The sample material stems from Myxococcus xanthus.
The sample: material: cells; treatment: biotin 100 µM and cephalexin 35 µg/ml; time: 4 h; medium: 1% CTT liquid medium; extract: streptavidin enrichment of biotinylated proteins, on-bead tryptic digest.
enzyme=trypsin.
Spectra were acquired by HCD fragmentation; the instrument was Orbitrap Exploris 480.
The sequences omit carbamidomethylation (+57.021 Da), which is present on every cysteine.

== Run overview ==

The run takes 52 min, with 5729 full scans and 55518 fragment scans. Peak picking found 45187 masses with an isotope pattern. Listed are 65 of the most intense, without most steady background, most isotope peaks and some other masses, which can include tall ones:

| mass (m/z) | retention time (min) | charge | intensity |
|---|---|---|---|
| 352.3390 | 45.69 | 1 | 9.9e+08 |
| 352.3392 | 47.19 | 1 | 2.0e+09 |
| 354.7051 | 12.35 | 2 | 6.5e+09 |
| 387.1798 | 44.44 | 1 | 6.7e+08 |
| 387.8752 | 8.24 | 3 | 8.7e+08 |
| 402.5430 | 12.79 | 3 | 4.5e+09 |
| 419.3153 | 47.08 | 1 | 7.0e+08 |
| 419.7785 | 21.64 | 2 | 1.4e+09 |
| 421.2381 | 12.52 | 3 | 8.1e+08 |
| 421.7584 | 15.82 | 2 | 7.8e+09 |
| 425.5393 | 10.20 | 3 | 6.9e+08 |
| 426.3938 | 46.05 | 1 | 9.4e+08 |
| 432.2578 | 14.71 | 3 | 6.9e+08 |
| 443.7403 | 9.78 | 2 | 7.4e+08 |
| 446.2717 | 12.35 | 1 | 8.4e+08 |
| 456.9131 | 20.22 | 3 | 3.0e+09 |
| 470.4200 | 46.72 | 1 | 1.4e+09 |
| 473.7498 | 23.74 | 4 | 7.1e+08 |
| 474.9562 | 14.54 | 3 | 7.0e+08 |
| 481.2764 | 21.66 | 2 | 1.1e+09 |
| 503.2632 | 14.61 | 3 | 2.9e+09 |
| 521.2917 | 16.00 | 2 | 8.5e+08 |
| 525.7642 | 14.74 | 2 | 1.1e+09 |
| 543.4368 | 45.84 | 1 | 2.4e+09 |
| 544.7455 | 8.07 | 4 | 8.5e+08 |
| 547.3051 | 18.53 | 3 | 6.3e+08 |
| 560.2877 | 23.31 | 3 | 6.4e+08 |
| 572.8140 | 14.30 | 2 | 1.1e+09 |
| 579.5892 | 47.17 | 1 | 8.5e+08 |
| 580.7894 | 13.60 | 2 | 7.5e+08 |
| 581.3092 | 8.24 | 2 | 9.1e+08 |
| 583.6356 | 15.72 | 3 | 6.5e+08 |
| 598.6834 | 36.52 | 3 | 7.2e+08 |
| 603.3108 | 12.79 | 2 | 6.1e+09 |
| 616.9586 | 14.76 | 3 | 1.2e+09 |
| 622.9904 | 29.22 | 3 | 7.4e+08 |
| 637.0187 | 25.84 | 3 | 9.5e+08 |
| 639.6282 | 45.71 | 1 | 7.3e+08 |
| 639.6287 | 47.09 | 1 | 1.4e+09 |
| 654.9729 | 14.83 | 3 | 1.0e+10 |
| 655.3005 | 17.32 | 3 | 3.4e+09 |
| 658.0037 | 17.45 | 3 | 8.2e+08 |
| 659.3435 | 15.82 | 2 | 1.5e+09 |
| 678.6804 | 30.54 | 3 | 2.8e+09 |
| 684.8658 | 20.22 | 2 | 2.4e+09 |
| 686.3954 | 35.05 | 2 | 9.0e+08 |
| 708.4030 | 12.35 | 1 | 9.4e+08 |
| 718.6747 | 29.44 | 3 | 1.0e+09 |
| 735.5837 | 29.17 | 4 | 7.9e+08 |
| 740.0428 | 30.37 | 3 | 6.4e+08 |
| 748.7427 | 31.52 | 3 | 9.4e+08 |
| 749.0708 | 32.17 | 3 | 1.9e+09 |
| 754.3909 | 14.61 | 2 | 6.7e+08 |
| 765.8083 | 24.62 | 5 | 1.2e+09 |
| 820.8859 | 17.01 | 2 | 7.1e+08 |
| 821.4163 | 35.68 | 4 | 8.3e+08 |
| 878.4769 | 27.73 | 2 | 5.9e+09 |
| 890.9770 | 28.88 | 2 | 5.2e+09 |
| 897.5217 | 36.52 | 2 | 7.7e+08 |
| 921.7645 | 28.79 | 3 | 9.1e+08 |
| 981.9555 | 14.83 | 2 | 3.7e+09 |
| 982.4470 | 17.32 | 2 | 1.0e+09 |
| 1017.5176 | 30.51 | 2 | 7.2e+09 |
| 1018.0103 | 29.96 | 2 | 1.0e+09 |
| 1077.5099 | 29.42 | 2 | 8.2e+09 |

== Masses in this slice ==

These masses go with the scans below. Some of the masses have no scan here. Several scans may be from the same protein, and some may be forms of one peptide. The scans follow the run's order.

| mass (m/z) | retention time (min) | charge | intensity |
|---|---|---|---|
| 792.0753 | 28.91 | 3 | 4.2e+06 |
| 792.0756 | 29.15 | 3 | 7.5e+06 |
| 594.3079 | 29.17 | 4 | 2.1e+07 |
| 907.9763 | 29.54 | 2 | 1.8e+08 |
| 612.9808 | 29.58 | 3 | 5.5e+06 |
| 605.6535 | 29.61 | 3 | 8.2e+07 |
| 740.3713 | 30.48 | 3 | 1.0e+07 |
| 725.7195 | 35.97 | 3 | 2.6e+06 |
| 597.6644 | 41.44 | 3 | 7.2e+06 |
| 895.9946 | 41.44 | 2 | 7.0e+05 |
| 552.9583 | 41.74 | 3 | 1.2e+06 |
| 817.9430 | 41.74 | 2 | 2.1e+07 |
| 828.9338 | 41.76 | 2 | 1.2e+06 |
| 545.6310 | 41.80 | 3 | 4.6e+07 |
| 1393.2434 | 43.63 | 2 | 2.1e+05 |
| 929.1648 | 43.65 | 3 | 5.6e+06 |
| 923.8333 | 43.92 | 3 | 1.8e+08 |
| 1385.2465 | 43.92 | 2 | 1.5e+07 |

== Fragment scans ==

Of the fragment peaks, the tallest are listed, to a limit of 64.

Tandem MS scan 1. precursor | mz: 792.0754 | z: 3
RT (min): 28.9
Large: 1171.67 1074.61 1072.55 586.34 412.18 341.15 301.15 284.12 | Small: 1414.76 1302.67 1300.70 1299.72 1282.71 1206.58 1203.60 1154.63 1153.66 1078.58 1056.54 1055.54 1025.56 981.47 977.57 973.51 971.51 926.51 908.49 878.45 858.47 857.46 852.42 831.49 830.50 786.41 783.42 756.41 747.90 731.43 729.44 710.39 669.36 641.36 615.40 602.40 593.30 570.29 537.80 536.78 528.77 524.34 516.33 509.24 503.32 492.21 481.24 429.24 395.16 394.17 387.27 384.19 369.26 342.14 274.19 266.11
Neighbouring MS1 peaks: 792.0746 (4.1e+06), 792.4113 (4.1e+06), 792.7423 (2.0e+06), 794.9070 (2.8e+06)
Fragment matches: 274.19 [y2 +VR] | 387.27 [y3 +L] | 524.34 [y4 +H] | 710.39 [y6 +GE] | 857.46 [y7 +F] | 429.24 [y7^2] | 971.51 [y8 +N] | 1072.55 [y9 +T] | 536.78 [y9^2] | 369.26 [b3 +RVL] | 516.33 [b4 +F] | 615.40 [b5 +V] | 729.44 [b6 +N] | 858.47 [b7 +E] | 973.51 [b8 +D] | 1203.60 [b10 +TE] | 1302.67 [b11 +V] | 1055.54 [y9-NH3] | 1056.54 [b9-H2O] | 528.77 [b9-H2O^2] | 593.30 [b10-H2O^2] | 852.42 [b15-H2O^2] | 786.41 [parent-NH3^3]
Call: RVLFVNEDTEVTNFGEHLVR
Reliability: almost certain
Not ruled out: none

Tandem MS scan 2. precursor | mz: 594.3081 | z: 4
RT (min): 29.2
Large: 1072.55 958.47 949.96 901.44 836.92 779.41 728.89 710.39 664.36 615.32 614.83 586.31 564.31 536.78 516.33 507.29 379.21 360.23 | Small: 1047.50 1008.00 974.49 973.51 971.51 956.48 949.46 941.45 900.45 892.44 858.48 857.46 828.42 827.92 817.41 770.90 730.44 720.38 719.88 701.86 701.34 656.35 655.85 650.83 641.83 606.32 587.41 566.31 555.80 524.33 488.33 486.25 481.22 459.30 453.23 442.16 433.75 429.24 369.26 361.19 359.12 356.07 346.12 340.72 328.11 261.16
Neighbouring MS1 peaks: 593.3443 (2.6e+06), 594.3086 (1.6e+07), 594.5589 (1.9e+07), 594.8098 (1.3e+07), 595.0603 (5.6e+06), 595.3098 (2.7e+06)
Fragment matches: 340.72 [y5^2] | 433.75 [y7^2 +GE] | 507.29 [y8^2 +F] | 564.31 [y9^2 +N] | 614.83 [y10^2 +T] | 664.36 [y11^2 +V] | 728.89 [y12^2 +E] | 779.41 [y13^2 +T] | 836.92 [y14^2 +D] | 901.44 [y15^2 +E] | 958.47 [y16^2 +N] | 1008.00 [y17^2 +V] | 360.23 [b3 +VLF] | 459.30 [b4 +V] | 817.41 [b7 +NED] | 1047.50 [b9 +TE] | 555.80 [y9-NH3^2] | 655.85 [y11-NH3^2] | 719.88 [y12-H2O^2] | 720.38 [y12-NH3^2] | 770.90 [y13-NH3^2] | 827.92 [y14-H2O^2] | 892.44 [y15-H2O^2] | 949.46 [y16-H2O^2] | 949.96 [y16-NH3^2] | 900.45 [b8-H2O] | 261.16 [int(LF)] | 328.11 [int(EDT-H2O)] | 346.12 [int(EDT)] | 359.12 [int(NED)] | 361.19 [int(FVN)] | 369.26 [int(LVR)] | 656.35 [y11-NH3^2 M+1] | 828.42 [y14-H2O^2 M+1]
Call: VLFVNEDTEVTNFGEHLVRR
Reliability: almost certain
Not ruled out: none

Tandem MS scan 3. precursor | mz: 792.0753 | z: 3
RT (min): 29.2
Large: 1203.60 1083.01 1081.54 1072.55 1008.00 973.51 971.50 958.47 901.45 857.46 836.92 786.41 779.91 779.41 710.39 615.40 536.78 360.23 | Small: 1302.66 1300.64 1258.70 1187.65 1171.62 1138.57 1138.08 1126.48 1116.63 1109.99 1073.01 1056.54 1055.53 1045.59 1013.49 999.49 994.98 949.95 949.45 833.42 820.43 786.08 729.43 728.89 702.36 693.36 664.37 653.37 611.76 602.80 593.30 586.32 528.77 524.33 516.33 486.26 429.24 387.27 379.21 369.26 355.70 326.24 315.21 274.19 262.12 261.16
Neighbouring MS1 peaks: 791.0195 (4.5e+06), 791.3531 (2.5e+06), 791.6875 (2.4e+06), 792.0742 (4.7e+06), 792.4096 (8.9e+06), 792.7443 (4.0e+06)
The same neutral mass as scan 2, in a different charge state and at about the same time. Recurring here: that scan's b3, y11^2, y12^2, y13^2, y14^2, y15^2, y16^2 and y17^2.
Fragment matches: 664.37 [y11^2] | 728.89 [y12^2 +E] | 779.41 [y13^2 +T] | 836.92 [y14^2 +D] | 901.45 [y15^2 +E] | 958.47 [y16^2 +N] | 1008.00 [y17^2 +V] | 1081.54 [y18^2 +F] | 1138.08 [y19^2 +L] | 360.23 [b3 +VLF] | 949.45 [y16-H2O^2] | 949.95 [y16-NH3^2] | 999.49 [y17-NH3^2] | 786.41 [parent-NH3^3] | 261.16 [int(LF)] | 262.12 [int(NF)] | 779.91 [y13^2 M+1]
Call: VLFVNEDTEVTNFGEHLVRR
Reliability: highly likely
Not ruled out: none

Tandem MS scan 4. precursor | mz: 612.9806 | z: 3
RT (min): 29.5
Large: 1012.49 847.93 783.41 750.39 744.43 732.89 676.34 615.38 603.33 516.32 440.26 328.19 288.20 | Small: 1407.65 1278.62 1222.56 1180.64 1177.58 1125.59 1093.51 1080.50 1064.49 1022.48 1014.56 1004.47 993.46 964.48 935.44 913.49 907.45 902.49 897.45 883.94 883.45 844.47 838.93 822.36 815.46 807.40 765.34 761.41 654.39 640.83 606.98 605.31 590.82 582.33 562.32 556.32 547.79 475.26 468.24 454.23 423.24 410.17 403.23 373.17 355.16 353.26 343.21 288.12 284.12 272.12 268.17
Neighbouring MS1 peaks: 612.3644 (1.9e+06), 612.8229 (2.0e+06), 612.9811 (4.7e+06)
Fragment matches: 288.20 [y2 +LR] | 403.23 [y3 +D] | 516.32 [y4 +I] | 615.38 [y5 +V] | 744.43 [y6 +E] | 815.46 [y7 +A] | 902.49 [y8 +S] | 605.31 [y11^2 +D(na)GI] | 640.83 [y12^2 +A] | 676.34 [y13^2 +A] | 732.89 [y14^2 +L] | 783.41 [y15^2 +T] | 847.93 [y16^2 +E] | 883.45 [y17^2 +A] | 272.12 [b3 +AAE] | 373.17 [b4 +T] | 765.34 [b8] | 822.36 [b9 +G] | 935.44 [b10 +I] | 1022.48 [b11 +S] | 1093.51 [b12 +A] | 1222.56 [b13 +E] | 838.93 [y16-H2O^2] | 355.16 [b4-H2O] | 468.24 [b5-H2O] | 1004.47 [b11-H2O] | 907.45 [a10] | 606.98 [parent-H2O^3] | 288.12 [int(SAE)] | 328.19 [int(VID)]
Call: AAETLAADGISAEVIDLR with a sodium ion in place of a proton (+21.982 Da); the site is not settled
Reliability: highly likely
Not ruled out: none

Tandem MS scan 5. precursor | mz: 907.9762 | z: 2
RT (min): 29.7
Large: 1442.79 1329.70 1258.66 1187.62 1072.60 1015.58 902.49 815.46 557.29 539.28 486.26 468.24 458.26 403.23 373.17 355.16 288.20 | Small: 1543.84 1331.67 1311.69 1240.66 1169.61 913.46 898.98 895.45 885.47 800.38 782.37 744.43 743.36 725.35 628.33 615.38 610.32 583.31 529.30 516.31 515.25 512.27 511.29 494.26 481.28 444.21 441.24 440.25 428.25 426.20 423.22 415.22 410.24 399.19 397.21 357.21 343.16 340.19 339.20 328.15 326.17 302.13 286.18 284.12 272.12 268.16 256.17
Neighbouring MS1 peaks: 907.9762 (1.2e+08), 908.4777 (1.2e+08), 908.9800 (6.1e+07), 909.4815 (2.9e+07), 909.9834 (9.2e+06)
Compared with scan 4, this peptide measures about 21.98 Da lighter. The peaks in common include that scan's b4, y2, y3, y4, y5, y6, y7 and y8. Shifted by that mass: that scan's b8 to 743.36, b9 to 800.38, b10 to 913.46.
Fragment matches: 288.20 [y2 +LR] | 403.23 [y3 +D] | 516.31 [y4 +I] | 615.38 [y5 +V] | 744.43 [y6 +E] | 815.46 [y7 +A] | 902.49 [y8 +S] | 1015.58 [y9 +I] | 1072.60 [y10 +G] | 1187.62 [y11 +D] | 1258.66 [y12 +A] | 1329.70 [y13 +A] | 1442.79 [y14 +L] | 1543.84 [y15 +T] | 272.12 [b3 +AAE] | 373.17 [b4 +T] | 486.26 [b5 +L] | 557.29 [b6 +A] | 628.33 [b7 +A] | 743.36 [b8 +D] | 800.38 [b9 +G] | 913.46 [b10 +I] | 885.47 [y8-NH3] | 1169.61 [y11-H2O] | 1240.66 [y12-H2O] | 1311.69 [y13-H2O] | 355.16 [b4-H2O] | 468.24 [b5-H2O] | 539.28 [b6-H2O] | 610.32 [b7-H2O] | 725.35 [b8-H2O] | 782.37 [b9-H2O] | 895.45 [b10-H2O] | 458.26 [a5] | 529.30 [a6] | 898.98 [parent-H2O^2] | 256.17 [int(LAA)] | 268.16 [int(TLA-H2O)] | 284.12 [int(AET-H2O)] | 286.18 [int(TLA)] | 302.13 [int(AET)] | 357.21 [int(TLAA)] | 415.22 [int(AETL)]
Call: AAETLAADGISAEVIDLR
Reliability: almost certain
Not ruled out: none

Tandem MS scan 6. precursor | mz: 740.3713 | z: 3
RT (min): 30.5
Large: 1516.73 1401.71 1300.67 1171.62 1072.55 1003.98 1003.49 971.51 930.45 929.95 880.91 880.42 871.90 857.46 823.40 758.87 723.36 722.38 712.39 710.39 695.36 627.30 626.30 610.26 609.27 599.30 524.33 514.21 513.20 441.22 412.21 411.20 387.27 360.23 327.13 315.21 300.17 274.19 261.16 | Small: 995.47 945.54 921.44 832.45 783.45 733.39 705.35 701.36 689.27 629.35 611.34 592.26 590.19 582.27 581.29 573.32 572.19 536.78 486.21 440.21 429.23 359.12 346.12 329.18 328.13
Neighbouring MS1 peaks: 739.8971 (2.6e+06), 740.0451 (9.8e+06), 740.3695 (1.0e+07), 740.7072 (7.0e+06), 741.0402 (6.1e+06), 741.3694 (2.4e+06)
Compared with scan 2, this peptide measures about 155.11 Da lighter. Recurring here: scan 2's b3. Moved by the same mass, divided by the ion's charge: that scan's y16^2 to 880.91 (y15^2 here), y17^2 to 930.45 (y16^2 here).
Fragment matches: 274.19 [y2 +VR] | 387.27 [y3 +L] | 524.33 [y4 +H] | 710.39 [y6 +GE] | 857.46 [y7 +F] | 429.23 [y7^2] | 971.51 [y8 +N] | 1072.55 [y9 +T] | 536.78 [y9^2] | 1171.62 [y10 +V] | 1300.67 [y11 +E] | 1401.71 [y12 +T] | 701.36 [y12^2] | 1516.73 [y13 +D] | 758.87 [y13^2] | 823.40 [y14^2 +E] | 880.91 [y15^2 +N(deam)] | 930.45 [y16^2 +V] | 1003.98 [y17^2 +F] | 360.23 [b3 +VLF] | 871.90 [y15-H2O^2] | 921.44 [y16-H2O^2] | 995.47 [y17-NH3^2] | 261.16 [int(LF)] | 346.12 [int(EDT)]
Call: VLFVN(deam)EDTEVTNFGEHLVR
Reliability: highly likely
Not ruled out: VLFVNEDTEVTNFGEHLVR picked at isotope +1 [less likely]

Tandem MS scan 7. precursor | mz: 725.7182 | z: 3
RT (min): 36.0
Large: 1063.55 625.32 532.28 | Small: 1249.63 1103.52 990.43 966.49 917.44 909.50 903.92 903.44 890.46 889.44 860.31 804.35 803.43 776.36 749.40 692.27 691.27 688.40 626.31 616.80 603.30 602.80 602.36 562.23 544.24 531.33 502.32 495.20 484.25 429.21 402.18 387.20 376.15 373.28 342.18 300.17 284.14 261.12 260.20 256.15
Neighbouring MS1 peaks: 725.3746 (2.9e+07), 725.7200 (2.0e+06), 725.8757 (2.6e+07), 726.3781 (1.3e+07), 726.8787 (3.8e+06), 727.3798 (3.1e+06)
Fragment matches: 260.20 [y2 +IK] | 373.28 [y3 +L] | 502.32 [y4 +E] | 688.40 [y5 +W] | 803.43 [y6 +D] | 966.49 [y7 +Y] | 1063.55 [y8 +P] | 532.28 [y8^2] | 1249.63 [y9 +W] | 625.32 [y9^2] | 616.80 [y9-NH3^2] | 909.50 [b8-NH3] | 256.15 [int(WP-CO)] | 261.12 [int(PY)] | 284.14 [int(WP)] | 300.17 [int(LW)] | 376.15 [int(PYD)] | 387.20 [int(SLW)] | 429.21 [int(WEL)] | 484.25 [int(SLWP)] | 544.24 [int(DWEL)] | 562.23 [int(WPYD)] | 691.27 [int(PYDWE)]
Call: EVIDLRSLWPYDWELIK
Reliability: almost certain
Not ruled out: none

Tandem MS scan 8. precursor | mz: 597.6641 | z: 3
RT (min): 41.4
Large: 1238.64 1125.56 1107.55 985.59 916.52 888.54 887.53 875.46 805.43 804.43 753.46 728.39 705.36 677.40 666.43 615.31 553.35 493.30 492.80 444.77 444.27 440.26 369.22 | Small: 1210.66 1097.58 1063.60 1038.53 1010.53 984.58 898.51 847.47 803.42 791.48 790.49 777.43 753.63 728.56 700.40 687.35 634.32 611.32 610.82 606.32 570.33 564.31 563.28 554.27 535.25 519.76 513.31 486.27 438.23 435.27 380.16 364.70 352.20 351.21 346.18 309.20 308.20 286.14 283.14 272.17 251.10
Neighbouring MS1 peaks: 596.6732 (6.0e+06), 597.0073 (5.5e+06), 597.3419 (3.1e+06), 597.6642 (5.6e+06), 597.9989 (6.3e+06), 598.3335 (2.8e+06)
Fragment matches: 272.17 [y2 +PR] | 369.22 [y3 +P] | 440.26 [y4 +A] | 553.35 [y5 +L] | 666.43 [y6 +L] | 753.46 [y7 +S] | 916.52 [y8 +Y] | 1063.60 [y9 +F] | 486.27 [b4] | 615.31 [b5 +E] | 728.39 [b6 +L] | 364.70 [b6^2] | 875.46 [b7 +F] | 438.23 [b7^2] | 1038.53 [b8 +Y] | 519.76 [b8^2] | 1125.56 [b9 +S] | 563.28 [b9^2] | 1238.64 [b10 +L] | 351.21 [y3-H2O] | 352.20 [y3-NH3] | 898.51 [y8-H2O] | 1107.55 [b9-H2O] | 554.27 [b9-H2O^2] | 610.82 [b10-H2O^2] | 700.40 [a6] | 847.47 [a7] | 1010.53 [a8] | 251.10 [int(YS)] | 611.32 [b10-H2O^2 M+1]
Call: RTVEELFYSLLAPPR
Reliability: almost certain
Not ruled out: none
Apparently also in the isolation window: SFGKDVAVPPILEFLR (3+, m/z 596.67): 435.27 [y3] | 535.25 [b5] | 564.31 [y4] | 634.32 [b6] | 677.40 [y5] | 705.36 [b7] | 804.43 [b8] | 887.53 [y7]

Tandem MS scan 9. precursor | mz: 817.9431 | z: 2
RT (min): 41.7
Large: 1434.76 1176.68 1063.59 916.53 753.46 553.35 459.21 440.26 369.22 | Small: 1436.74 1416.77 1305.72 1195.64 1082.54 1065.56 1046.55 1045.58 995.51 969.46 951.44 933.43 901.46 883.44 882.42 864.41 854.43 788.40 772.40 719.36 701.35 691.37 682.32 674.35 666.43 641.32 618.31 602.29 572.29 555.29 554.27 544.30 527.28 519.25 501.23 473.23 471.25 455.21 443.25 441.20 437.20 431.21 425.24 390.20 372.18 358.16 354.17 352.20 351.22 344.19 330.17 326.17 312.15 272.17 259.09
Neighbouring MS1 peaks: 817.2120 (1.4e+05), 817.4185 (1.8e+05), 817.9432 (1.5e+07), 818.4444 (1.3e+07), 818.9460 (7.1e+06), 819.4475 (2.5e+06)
Compared with scan 8, the neutral mass is about 156.10 Da lighter. The peaks in common include that scan's y2, y3, y4, y5, y6, y7, y8 and y9. Moved by the same mass: scan 8's b4 to 330.17 (b3 here), b5 to 459.21 (b4 here), b6 to 572.29 (b5 here), b7 to 719.36 (b6 here), b8 to 882.42 (b7 here).
Fragment matches: 272.17 [y2 +PR] | 369.22 [y3 +P] | 440.26 [y4 +A] | 553.35 [y5 +L] | 666.43 [y6 +L] | 753.46 [y7 +S] | 916.53 [y8 +Y] | 1063.59 [y9 +F] | 1176.68 [y10 +L] | 1305.72 [y11 +E] | 1434.76 [y12 +E] | 330.17 [b3 +TVE] | 459.21 [b4 +E] | 572.29 [b5 +L] | 719.36 [b6 +F] | 882.42 [b7 +Y] | 969.46 [b8 +S] | 1082.54 [b9 +L] | 351.22 [y3-H2O] | 352.20 [y3-NH3] | 1045.58 [y9-H2O] | 1416.77 [y12-H2O] | 312.15 [b3-H2O] | 441.20 [b4-H2O] | 701.35 [b6-H2O] | 864.41 [b7-H2O] | 951.44 [b8-H2O] | 544.30 [a5] | 691.37 [a6] | 854.43 [a7] | 259.09 [int(EE)] | 354.17 [int(EEL-H2O)] | 358.16 [int(VEE)] | 372.18 [int(EEL)] | 390.20 [int(ELF)] | 471.25 [int(VEEL)] | 519.25 [int(EELF)]
Call: TVEELFYSLLAPPR
Reliability: almost certain
Not ruled out: none

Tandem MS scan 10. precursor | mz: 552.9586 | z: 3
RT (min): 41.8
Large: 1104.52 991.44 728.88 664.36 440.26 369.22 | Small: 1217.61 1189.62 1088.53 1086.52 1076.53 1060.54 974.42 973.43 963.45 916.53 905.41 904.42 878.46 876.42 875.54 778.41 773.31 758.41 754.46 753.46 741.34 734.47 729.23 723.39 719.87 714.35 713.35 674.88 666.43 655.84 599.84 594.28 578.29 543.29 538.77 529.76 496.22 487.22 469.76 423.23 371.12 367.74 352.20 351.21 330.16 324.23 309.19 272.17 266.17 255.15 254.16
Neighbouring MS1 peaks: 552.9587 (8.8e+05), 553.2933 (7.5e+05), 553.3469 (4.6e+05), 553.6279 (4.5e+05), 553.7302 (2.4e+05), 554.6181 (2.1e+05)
Relative to scan 9, the neutral mass is about 21.98 Da heavier. The peaks in common include scan 9's b3, y2, y3, y4, y6, y7 and y8. Shifted by that mass: scan 9's b5 to 594.28, b6 to 741.34, b7 to 904.42, b8 to 991.44, b9 to 1104.52.
Fragment matches: 272.17 [y2 +PR] | 369.22 [y3 +P] | 440.26 [y4 +A] | 666.43 [y6 +LL] | 753.46 [y7 +S] | 916.53 [y8 +Y] | 664.36 [y11^2 +E(na)LF] | 728.88 [y12^2 +E] | 778.41 [y13^2 +V] | 330.16 [b3 +TVE] | 594.28 [b5 +E(na)L] | 741.34 [b6 +F] | 904.42 [b7 +Y] | 991.44 [b8 +S] | 1104.52 [b9 +L] | 1217.61 [b10 +L] | 254.16 [y2-H2O] | 255.15 [y2-NH3] | 351.21 [y3-H2O] | 352.20 [y3-NH3] | 423.23 [y4-NH3] | 655.84 [y11-NH3^2] | 719.87 [y12-H2O^2] | 973.43 [b8-H2O] | 1086.52 [b9-H2O] | 963.45 [a8] | 1076.53 [a9] | 1189.62 [a10]
Call: TVEELFYSLLAPPR with a sodium ion in place of a proton (+21.982 Da); the site is not settled
Reliability: highly likely
Not ruled out: none

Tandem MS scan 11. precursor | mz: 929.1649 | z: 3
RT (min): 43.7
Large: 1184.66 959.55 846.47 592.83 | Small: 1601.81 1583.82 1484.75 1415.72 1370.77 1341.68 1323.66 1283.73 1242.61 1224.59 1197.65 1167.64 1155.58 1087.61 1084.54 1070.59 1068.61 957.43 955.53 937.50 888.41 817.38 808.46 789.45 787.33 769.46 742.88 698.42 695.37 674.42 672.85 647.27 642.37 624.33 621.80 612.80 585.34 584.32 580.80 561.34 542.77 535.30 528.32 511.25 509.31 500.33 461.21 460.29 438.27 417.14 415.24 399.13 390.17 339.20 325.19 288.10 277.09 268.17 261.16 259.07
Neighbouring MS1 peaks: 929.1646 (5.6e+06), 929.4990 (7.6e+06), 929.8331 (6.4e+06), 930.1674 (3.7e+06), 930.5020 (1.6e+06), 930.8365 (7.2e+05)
Fragment matches: 460.29 [y4] | 561.34 [y5 +T] | 674.42 [y6 +I] | 789.45 [y7 +D] | 846.47 [y8 +G] | 959.55 [y9 +L] | 1087.61 [y10 +Q] | 1184.66 [y11 +P] | 592.83 [y11^2] | 1283.73 [y12 +V] | 642.37 [y12^2] | 1370.77 [y13 +S] | 261.16 [b2 +FL] | 415.24 [b4 +PG] | 528.32 [b5 +I] | 585.34 [b6 +G] | 698.42 [b7 +L] | 769.46 [b8 +A] | 955.53 [b10 +DA] | 1068.61 [b11 +L] | 1197.65 [b12 +E] | 1415.72 [b14 +M(ox)A] | 1601.81 [b16 +SV] | 1070.59 [y10-NH3] | 535.30 [y10-H2O^2] | 1167.64 [y11-NH3] | 584.32 [y11-NH3^2] | 1484.75 [b15-H2O] | 1583.82 [b16-H2O] | 500.33 [a5] | 259.07 [int(EM(ox)-H2O)] | 268.17 [int(LPG)] | 277.09 [int(EM(ox))] | 325.19 [int(VPQ)] | 339.20 [int(PQL)] | 390.17 [int(LEM(ox))] | 438.27 [int(VPQL)] | 461.21 [int(ALEM(ox))] | 509.31 [int(PGIGLA)] | 511.25 [int(PQLGD)] | 624.33 [int(PQLGDI)]
Call: FLPGIGLADALEM(ox)ASVPQLGDITTAIR
Reliability: almost certain
Not ruled out: none

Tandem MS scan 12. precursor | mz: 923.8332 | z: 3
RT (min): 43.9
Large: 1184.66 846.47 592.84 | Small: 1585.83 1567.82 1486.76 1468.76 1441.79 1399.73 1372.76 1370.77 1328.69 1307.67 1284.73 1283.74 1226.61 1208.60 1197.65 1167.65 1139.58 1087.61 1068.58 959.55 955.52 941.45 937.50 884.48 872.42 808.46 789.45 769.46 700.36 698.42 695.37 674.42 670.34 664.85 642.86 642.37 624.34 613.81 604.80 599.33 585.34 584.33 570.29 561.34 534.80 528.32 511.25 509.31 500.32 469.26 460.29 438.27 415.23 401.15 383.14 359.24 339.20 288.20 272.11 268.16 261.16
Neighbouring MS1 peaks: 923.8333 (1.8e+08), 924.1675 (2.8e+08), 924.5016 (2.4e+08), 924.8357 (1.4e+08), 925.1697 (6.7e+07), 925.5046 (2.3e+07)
Against scan 11, the neutral mass is about 16.00 Da lighter. The peaks in common include scan 11's y8, y9, y10, y11, y11^2, y12, y12^2 and y13. Shifted by that mass: that scan's b14 to 1399.73, b16 to 1585.83.
Fragment matches: 288.20 [y2 +IR] | 359.24 [y3 +A] | 460.29 [y4 +T] | 561.34 [y5 +T] | 674.42 [y6 +I] | 789.45 [y7 +D] | 846.47 [y8 +G] | 959.55 [y9 +L] | 1087.61 [y10 +Q] | 1184.66 [y11 +P] | 592.84 [y11^2] | 1283.74 [y12 +V] | 642.37 [y12^2] | 1370.77 [y13 +S] | 1441.79 [y14 +A] | 261.16 [b2 +FL] | 415.23 [b4 +PG] | 528.32 [b5 +I] | 585.34 [b6 +G] | 698.42 [b7 +L] | 769.46 [b8 +A] | 884.48 [b9 +D] | 955.52 [b10 +A] | 1197.65 [b12 +LE] | 1328.69 [b13 +M] | 1399.73 [b14 +A] | 1486.76 [b15 +S] | 1585.83 [b16 +V] | 1167.65 [y11-NH3] | 584.33 [y11-NH3^2] | 1468.76 [b15-H2O] | 1567.82 [b16-H2O] | 500.32 [a5] | 268.16 [int(LPG)] | 339.20 [int(PQL)] | 438.27 [int(VPQL)] | 509.31 [int(PGIGLA)] | 511.25 [int(PQLGD)] | 624.34 [int(PQLGDI)] | 642.86 [y12^2 M+1]
Call: FLPGIGLADALEMASVPQLGDITTAIR
Reliability: almost certain
Not ruled out: none

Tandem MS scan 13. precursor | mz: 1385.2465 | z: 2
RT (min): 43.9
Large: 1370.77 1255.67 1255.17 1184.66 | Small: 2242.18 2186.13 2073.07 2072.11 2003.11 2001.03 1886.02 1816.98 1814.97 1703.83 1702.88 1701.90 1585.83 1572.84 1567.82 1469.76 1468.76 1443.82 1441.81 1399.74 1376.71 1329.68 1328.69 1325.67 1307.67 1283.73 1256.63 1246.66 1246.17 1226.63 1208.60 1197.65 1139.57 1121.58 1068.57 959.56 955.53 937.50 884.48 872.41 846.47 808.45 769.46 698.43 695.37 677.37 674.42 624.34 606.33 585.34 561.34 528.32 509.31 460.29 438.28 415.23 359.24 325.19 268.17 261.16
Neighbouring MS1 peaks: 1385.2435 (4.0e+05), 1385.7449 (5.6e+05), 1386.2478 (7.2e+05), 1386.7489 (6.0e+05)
Same neutral mass as scan 12, at another charge and at about the same time. Recurring here: that scan's y5, y6, y8, y9, y11, y12, y13 and y14.
Fragment matches: 359.24 [y3 +AIR] | 460.29 [y4 +T] | 561.34 [y5 +T] | 674.42 [y6 +I] | 846.47 [y8 +GD] | 959.56 [y9 +L] | 1184.66 [y11 +PQ] | 1283.73 [y12 +V] | 1370.77 [y13 +S] | 1441.81 [y14 +A] | 1572.84 [y15 +M] | 1701.90 [y16 +E] | 1814.97 [y17 +L] | 1886.02 [y18 +A] | 2001.03 [y19 +D] | 2242.18 [y22 +GLA] | 1121.58 [y22^2] | 1255.17 [y25^2 +PGI] | 261.16 [b2 +FL] | 415.23 [b4 +PG] | 528.32 [b5 +I] | 585.34 [b6 +G] | 698.43 [b7 +L] | 769.46 [b8 +A] | 884.48 [b9 +D] | 955.53 [b10 +A] | 1197.65 [b12 +LE] | 1328.69 [b13 +M] | 1399.74 [b14 +A] | 1585.83 [b16 +SV] | 677.37 [y13-NH3^2] | 1246.17 [y25-H2O^2] | 1246.66 [y25-NH3^2] | 937.50 [b10-H2O] | 1468.76 [b15-H2O] | 1567.82 [b16-H2O] | 268.17 [int(LPG)] | 325.19 [int(VPQ)] | 438.28 [int(VPQL)] | 509.31 [int(PGIGLA)] | 624.34 [int(PQLGDI)] | 1255.67 [y25^2 M+1] | 1469.76 [b15-H2O M+1]
Call: FLPGIGLADALEMASVPQLGDITTAIR
Reliability: almost certain
Not ruled out: none

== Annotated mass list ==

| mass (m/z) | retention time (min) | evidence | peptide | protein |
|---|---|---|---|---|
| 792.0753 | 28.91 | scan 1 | RVLFVNEDTEVTNFGEHLVR | Branched-chain keto acid dehydrogenase E1 beta subunit (Q50851) |
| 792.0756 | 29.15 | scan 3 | VLFVNEDTEVTNFGEHLVRR | Branched-chain keto acid dehydrogenase E1 beta subunit (Q50851) |
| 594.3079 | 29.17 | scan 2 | VLFVNEDTEVTNFGEHLVRR | Branched-chain keto acid dehydrogenase E1 beta subunit (Q50851) |
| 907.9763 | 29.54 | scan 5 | AAETLAADGISAEVIDLR | Branched-chain keto acid dehydrogenase E1 beta subunit (Q50851) |
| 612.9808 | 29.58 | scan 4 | AAETLAADGISAEVIDLR, carrying a sodium ion in place of a proton (+21.982 Da) at an undetermined site | Branched-chain keto acid dehydrogenase E1 beta subunit (Q50851) |
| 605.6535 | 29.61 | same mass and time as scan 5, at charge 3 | AAETLAADGISAEVIDLR | Branched-chain keto acid dehydrogenase E1 beta subunit (Q50851) |
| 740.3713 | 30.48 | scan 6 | VLFVN(deam)EDTEVTNFGEHLVR | Branched-chain keto acid dehydrogenase E1 beta subunit (Q50851) |
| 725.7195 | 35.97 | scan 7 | EVIDLRSLWPYDWELIK | Branched-chain keto acid dehydrogenase E1 beta subunit (Q50851) |
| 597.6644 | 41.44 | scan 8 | RTVEELFYSLLAPPR | Branched-chain keto acid dehydrogenase E1 beta subunit (Q50851) |
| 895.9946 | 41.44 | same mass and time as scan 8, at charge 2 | RTVEELFYSLLAPPR | Branched-chain keto acid dehydrogenase E1 beta subunit (Q50851) |
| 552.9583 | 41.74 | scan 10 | TVEELFYSLLAPPR plus a sodium ion in place of a proton (+21.982 Da), site not determined | Branched-chain keto acid dehydrogenase E1 beta subunit (Q50851) |
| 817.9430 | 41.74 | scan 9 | TVEELFYSLLAPPR | Branched-chain keto acid dehydrogenase E1 beta subunit (Q50851) |
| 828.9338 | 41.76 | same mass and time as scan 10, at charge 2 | TVEELFYSLLAPPR + a sodium ion in place of a proton (+21.982 Da) (site open) | Branched-chain keto acid dehydrogenase E1 beta subunit (Q50851) |
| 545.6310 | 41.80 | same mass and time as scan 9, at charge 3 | TVEELFYSLLAPPR | Branched-chain keto acid dehydrogenase E1 beta subunit (Q50851) |
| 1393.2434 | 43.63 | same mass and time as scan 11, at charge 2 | FLPGIGLADALEM(ox)ASVPQLGDITTAIR | Branched-chain keto acid dehydrogenase E1 beta subunit (Q50851) |
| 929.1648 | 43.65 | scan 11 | FLPGIGLADALEM(ox)ASVPQLGDITTAIR | Branched-chain keto acid dehydrogenase E1 beta subunit (Q50851) |
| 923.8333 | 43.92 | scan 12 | FLPGIGLADALEMASVPQLGDITTAIR | Branched-chain keto acid dehydrogenase E1 beta subunit (Q50851) |
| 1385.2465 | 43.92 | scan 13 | FLPGIGLADALEMASVPQLGDITTAIR | Branched-chain keto acid dehydrogenase E1 beta subunit (Q50851) |

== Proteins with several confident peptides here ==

- Scans 1, 2, 3, 4, 5, 6, 7, 8, 9, 10, 11, 12 and 13: 8 peptides of Branched-chain keto acid dehydrogenase E1 beta subunit (Q50851). These scans cover residues 243-271, 279-313 and 319-345 of its 352 residues.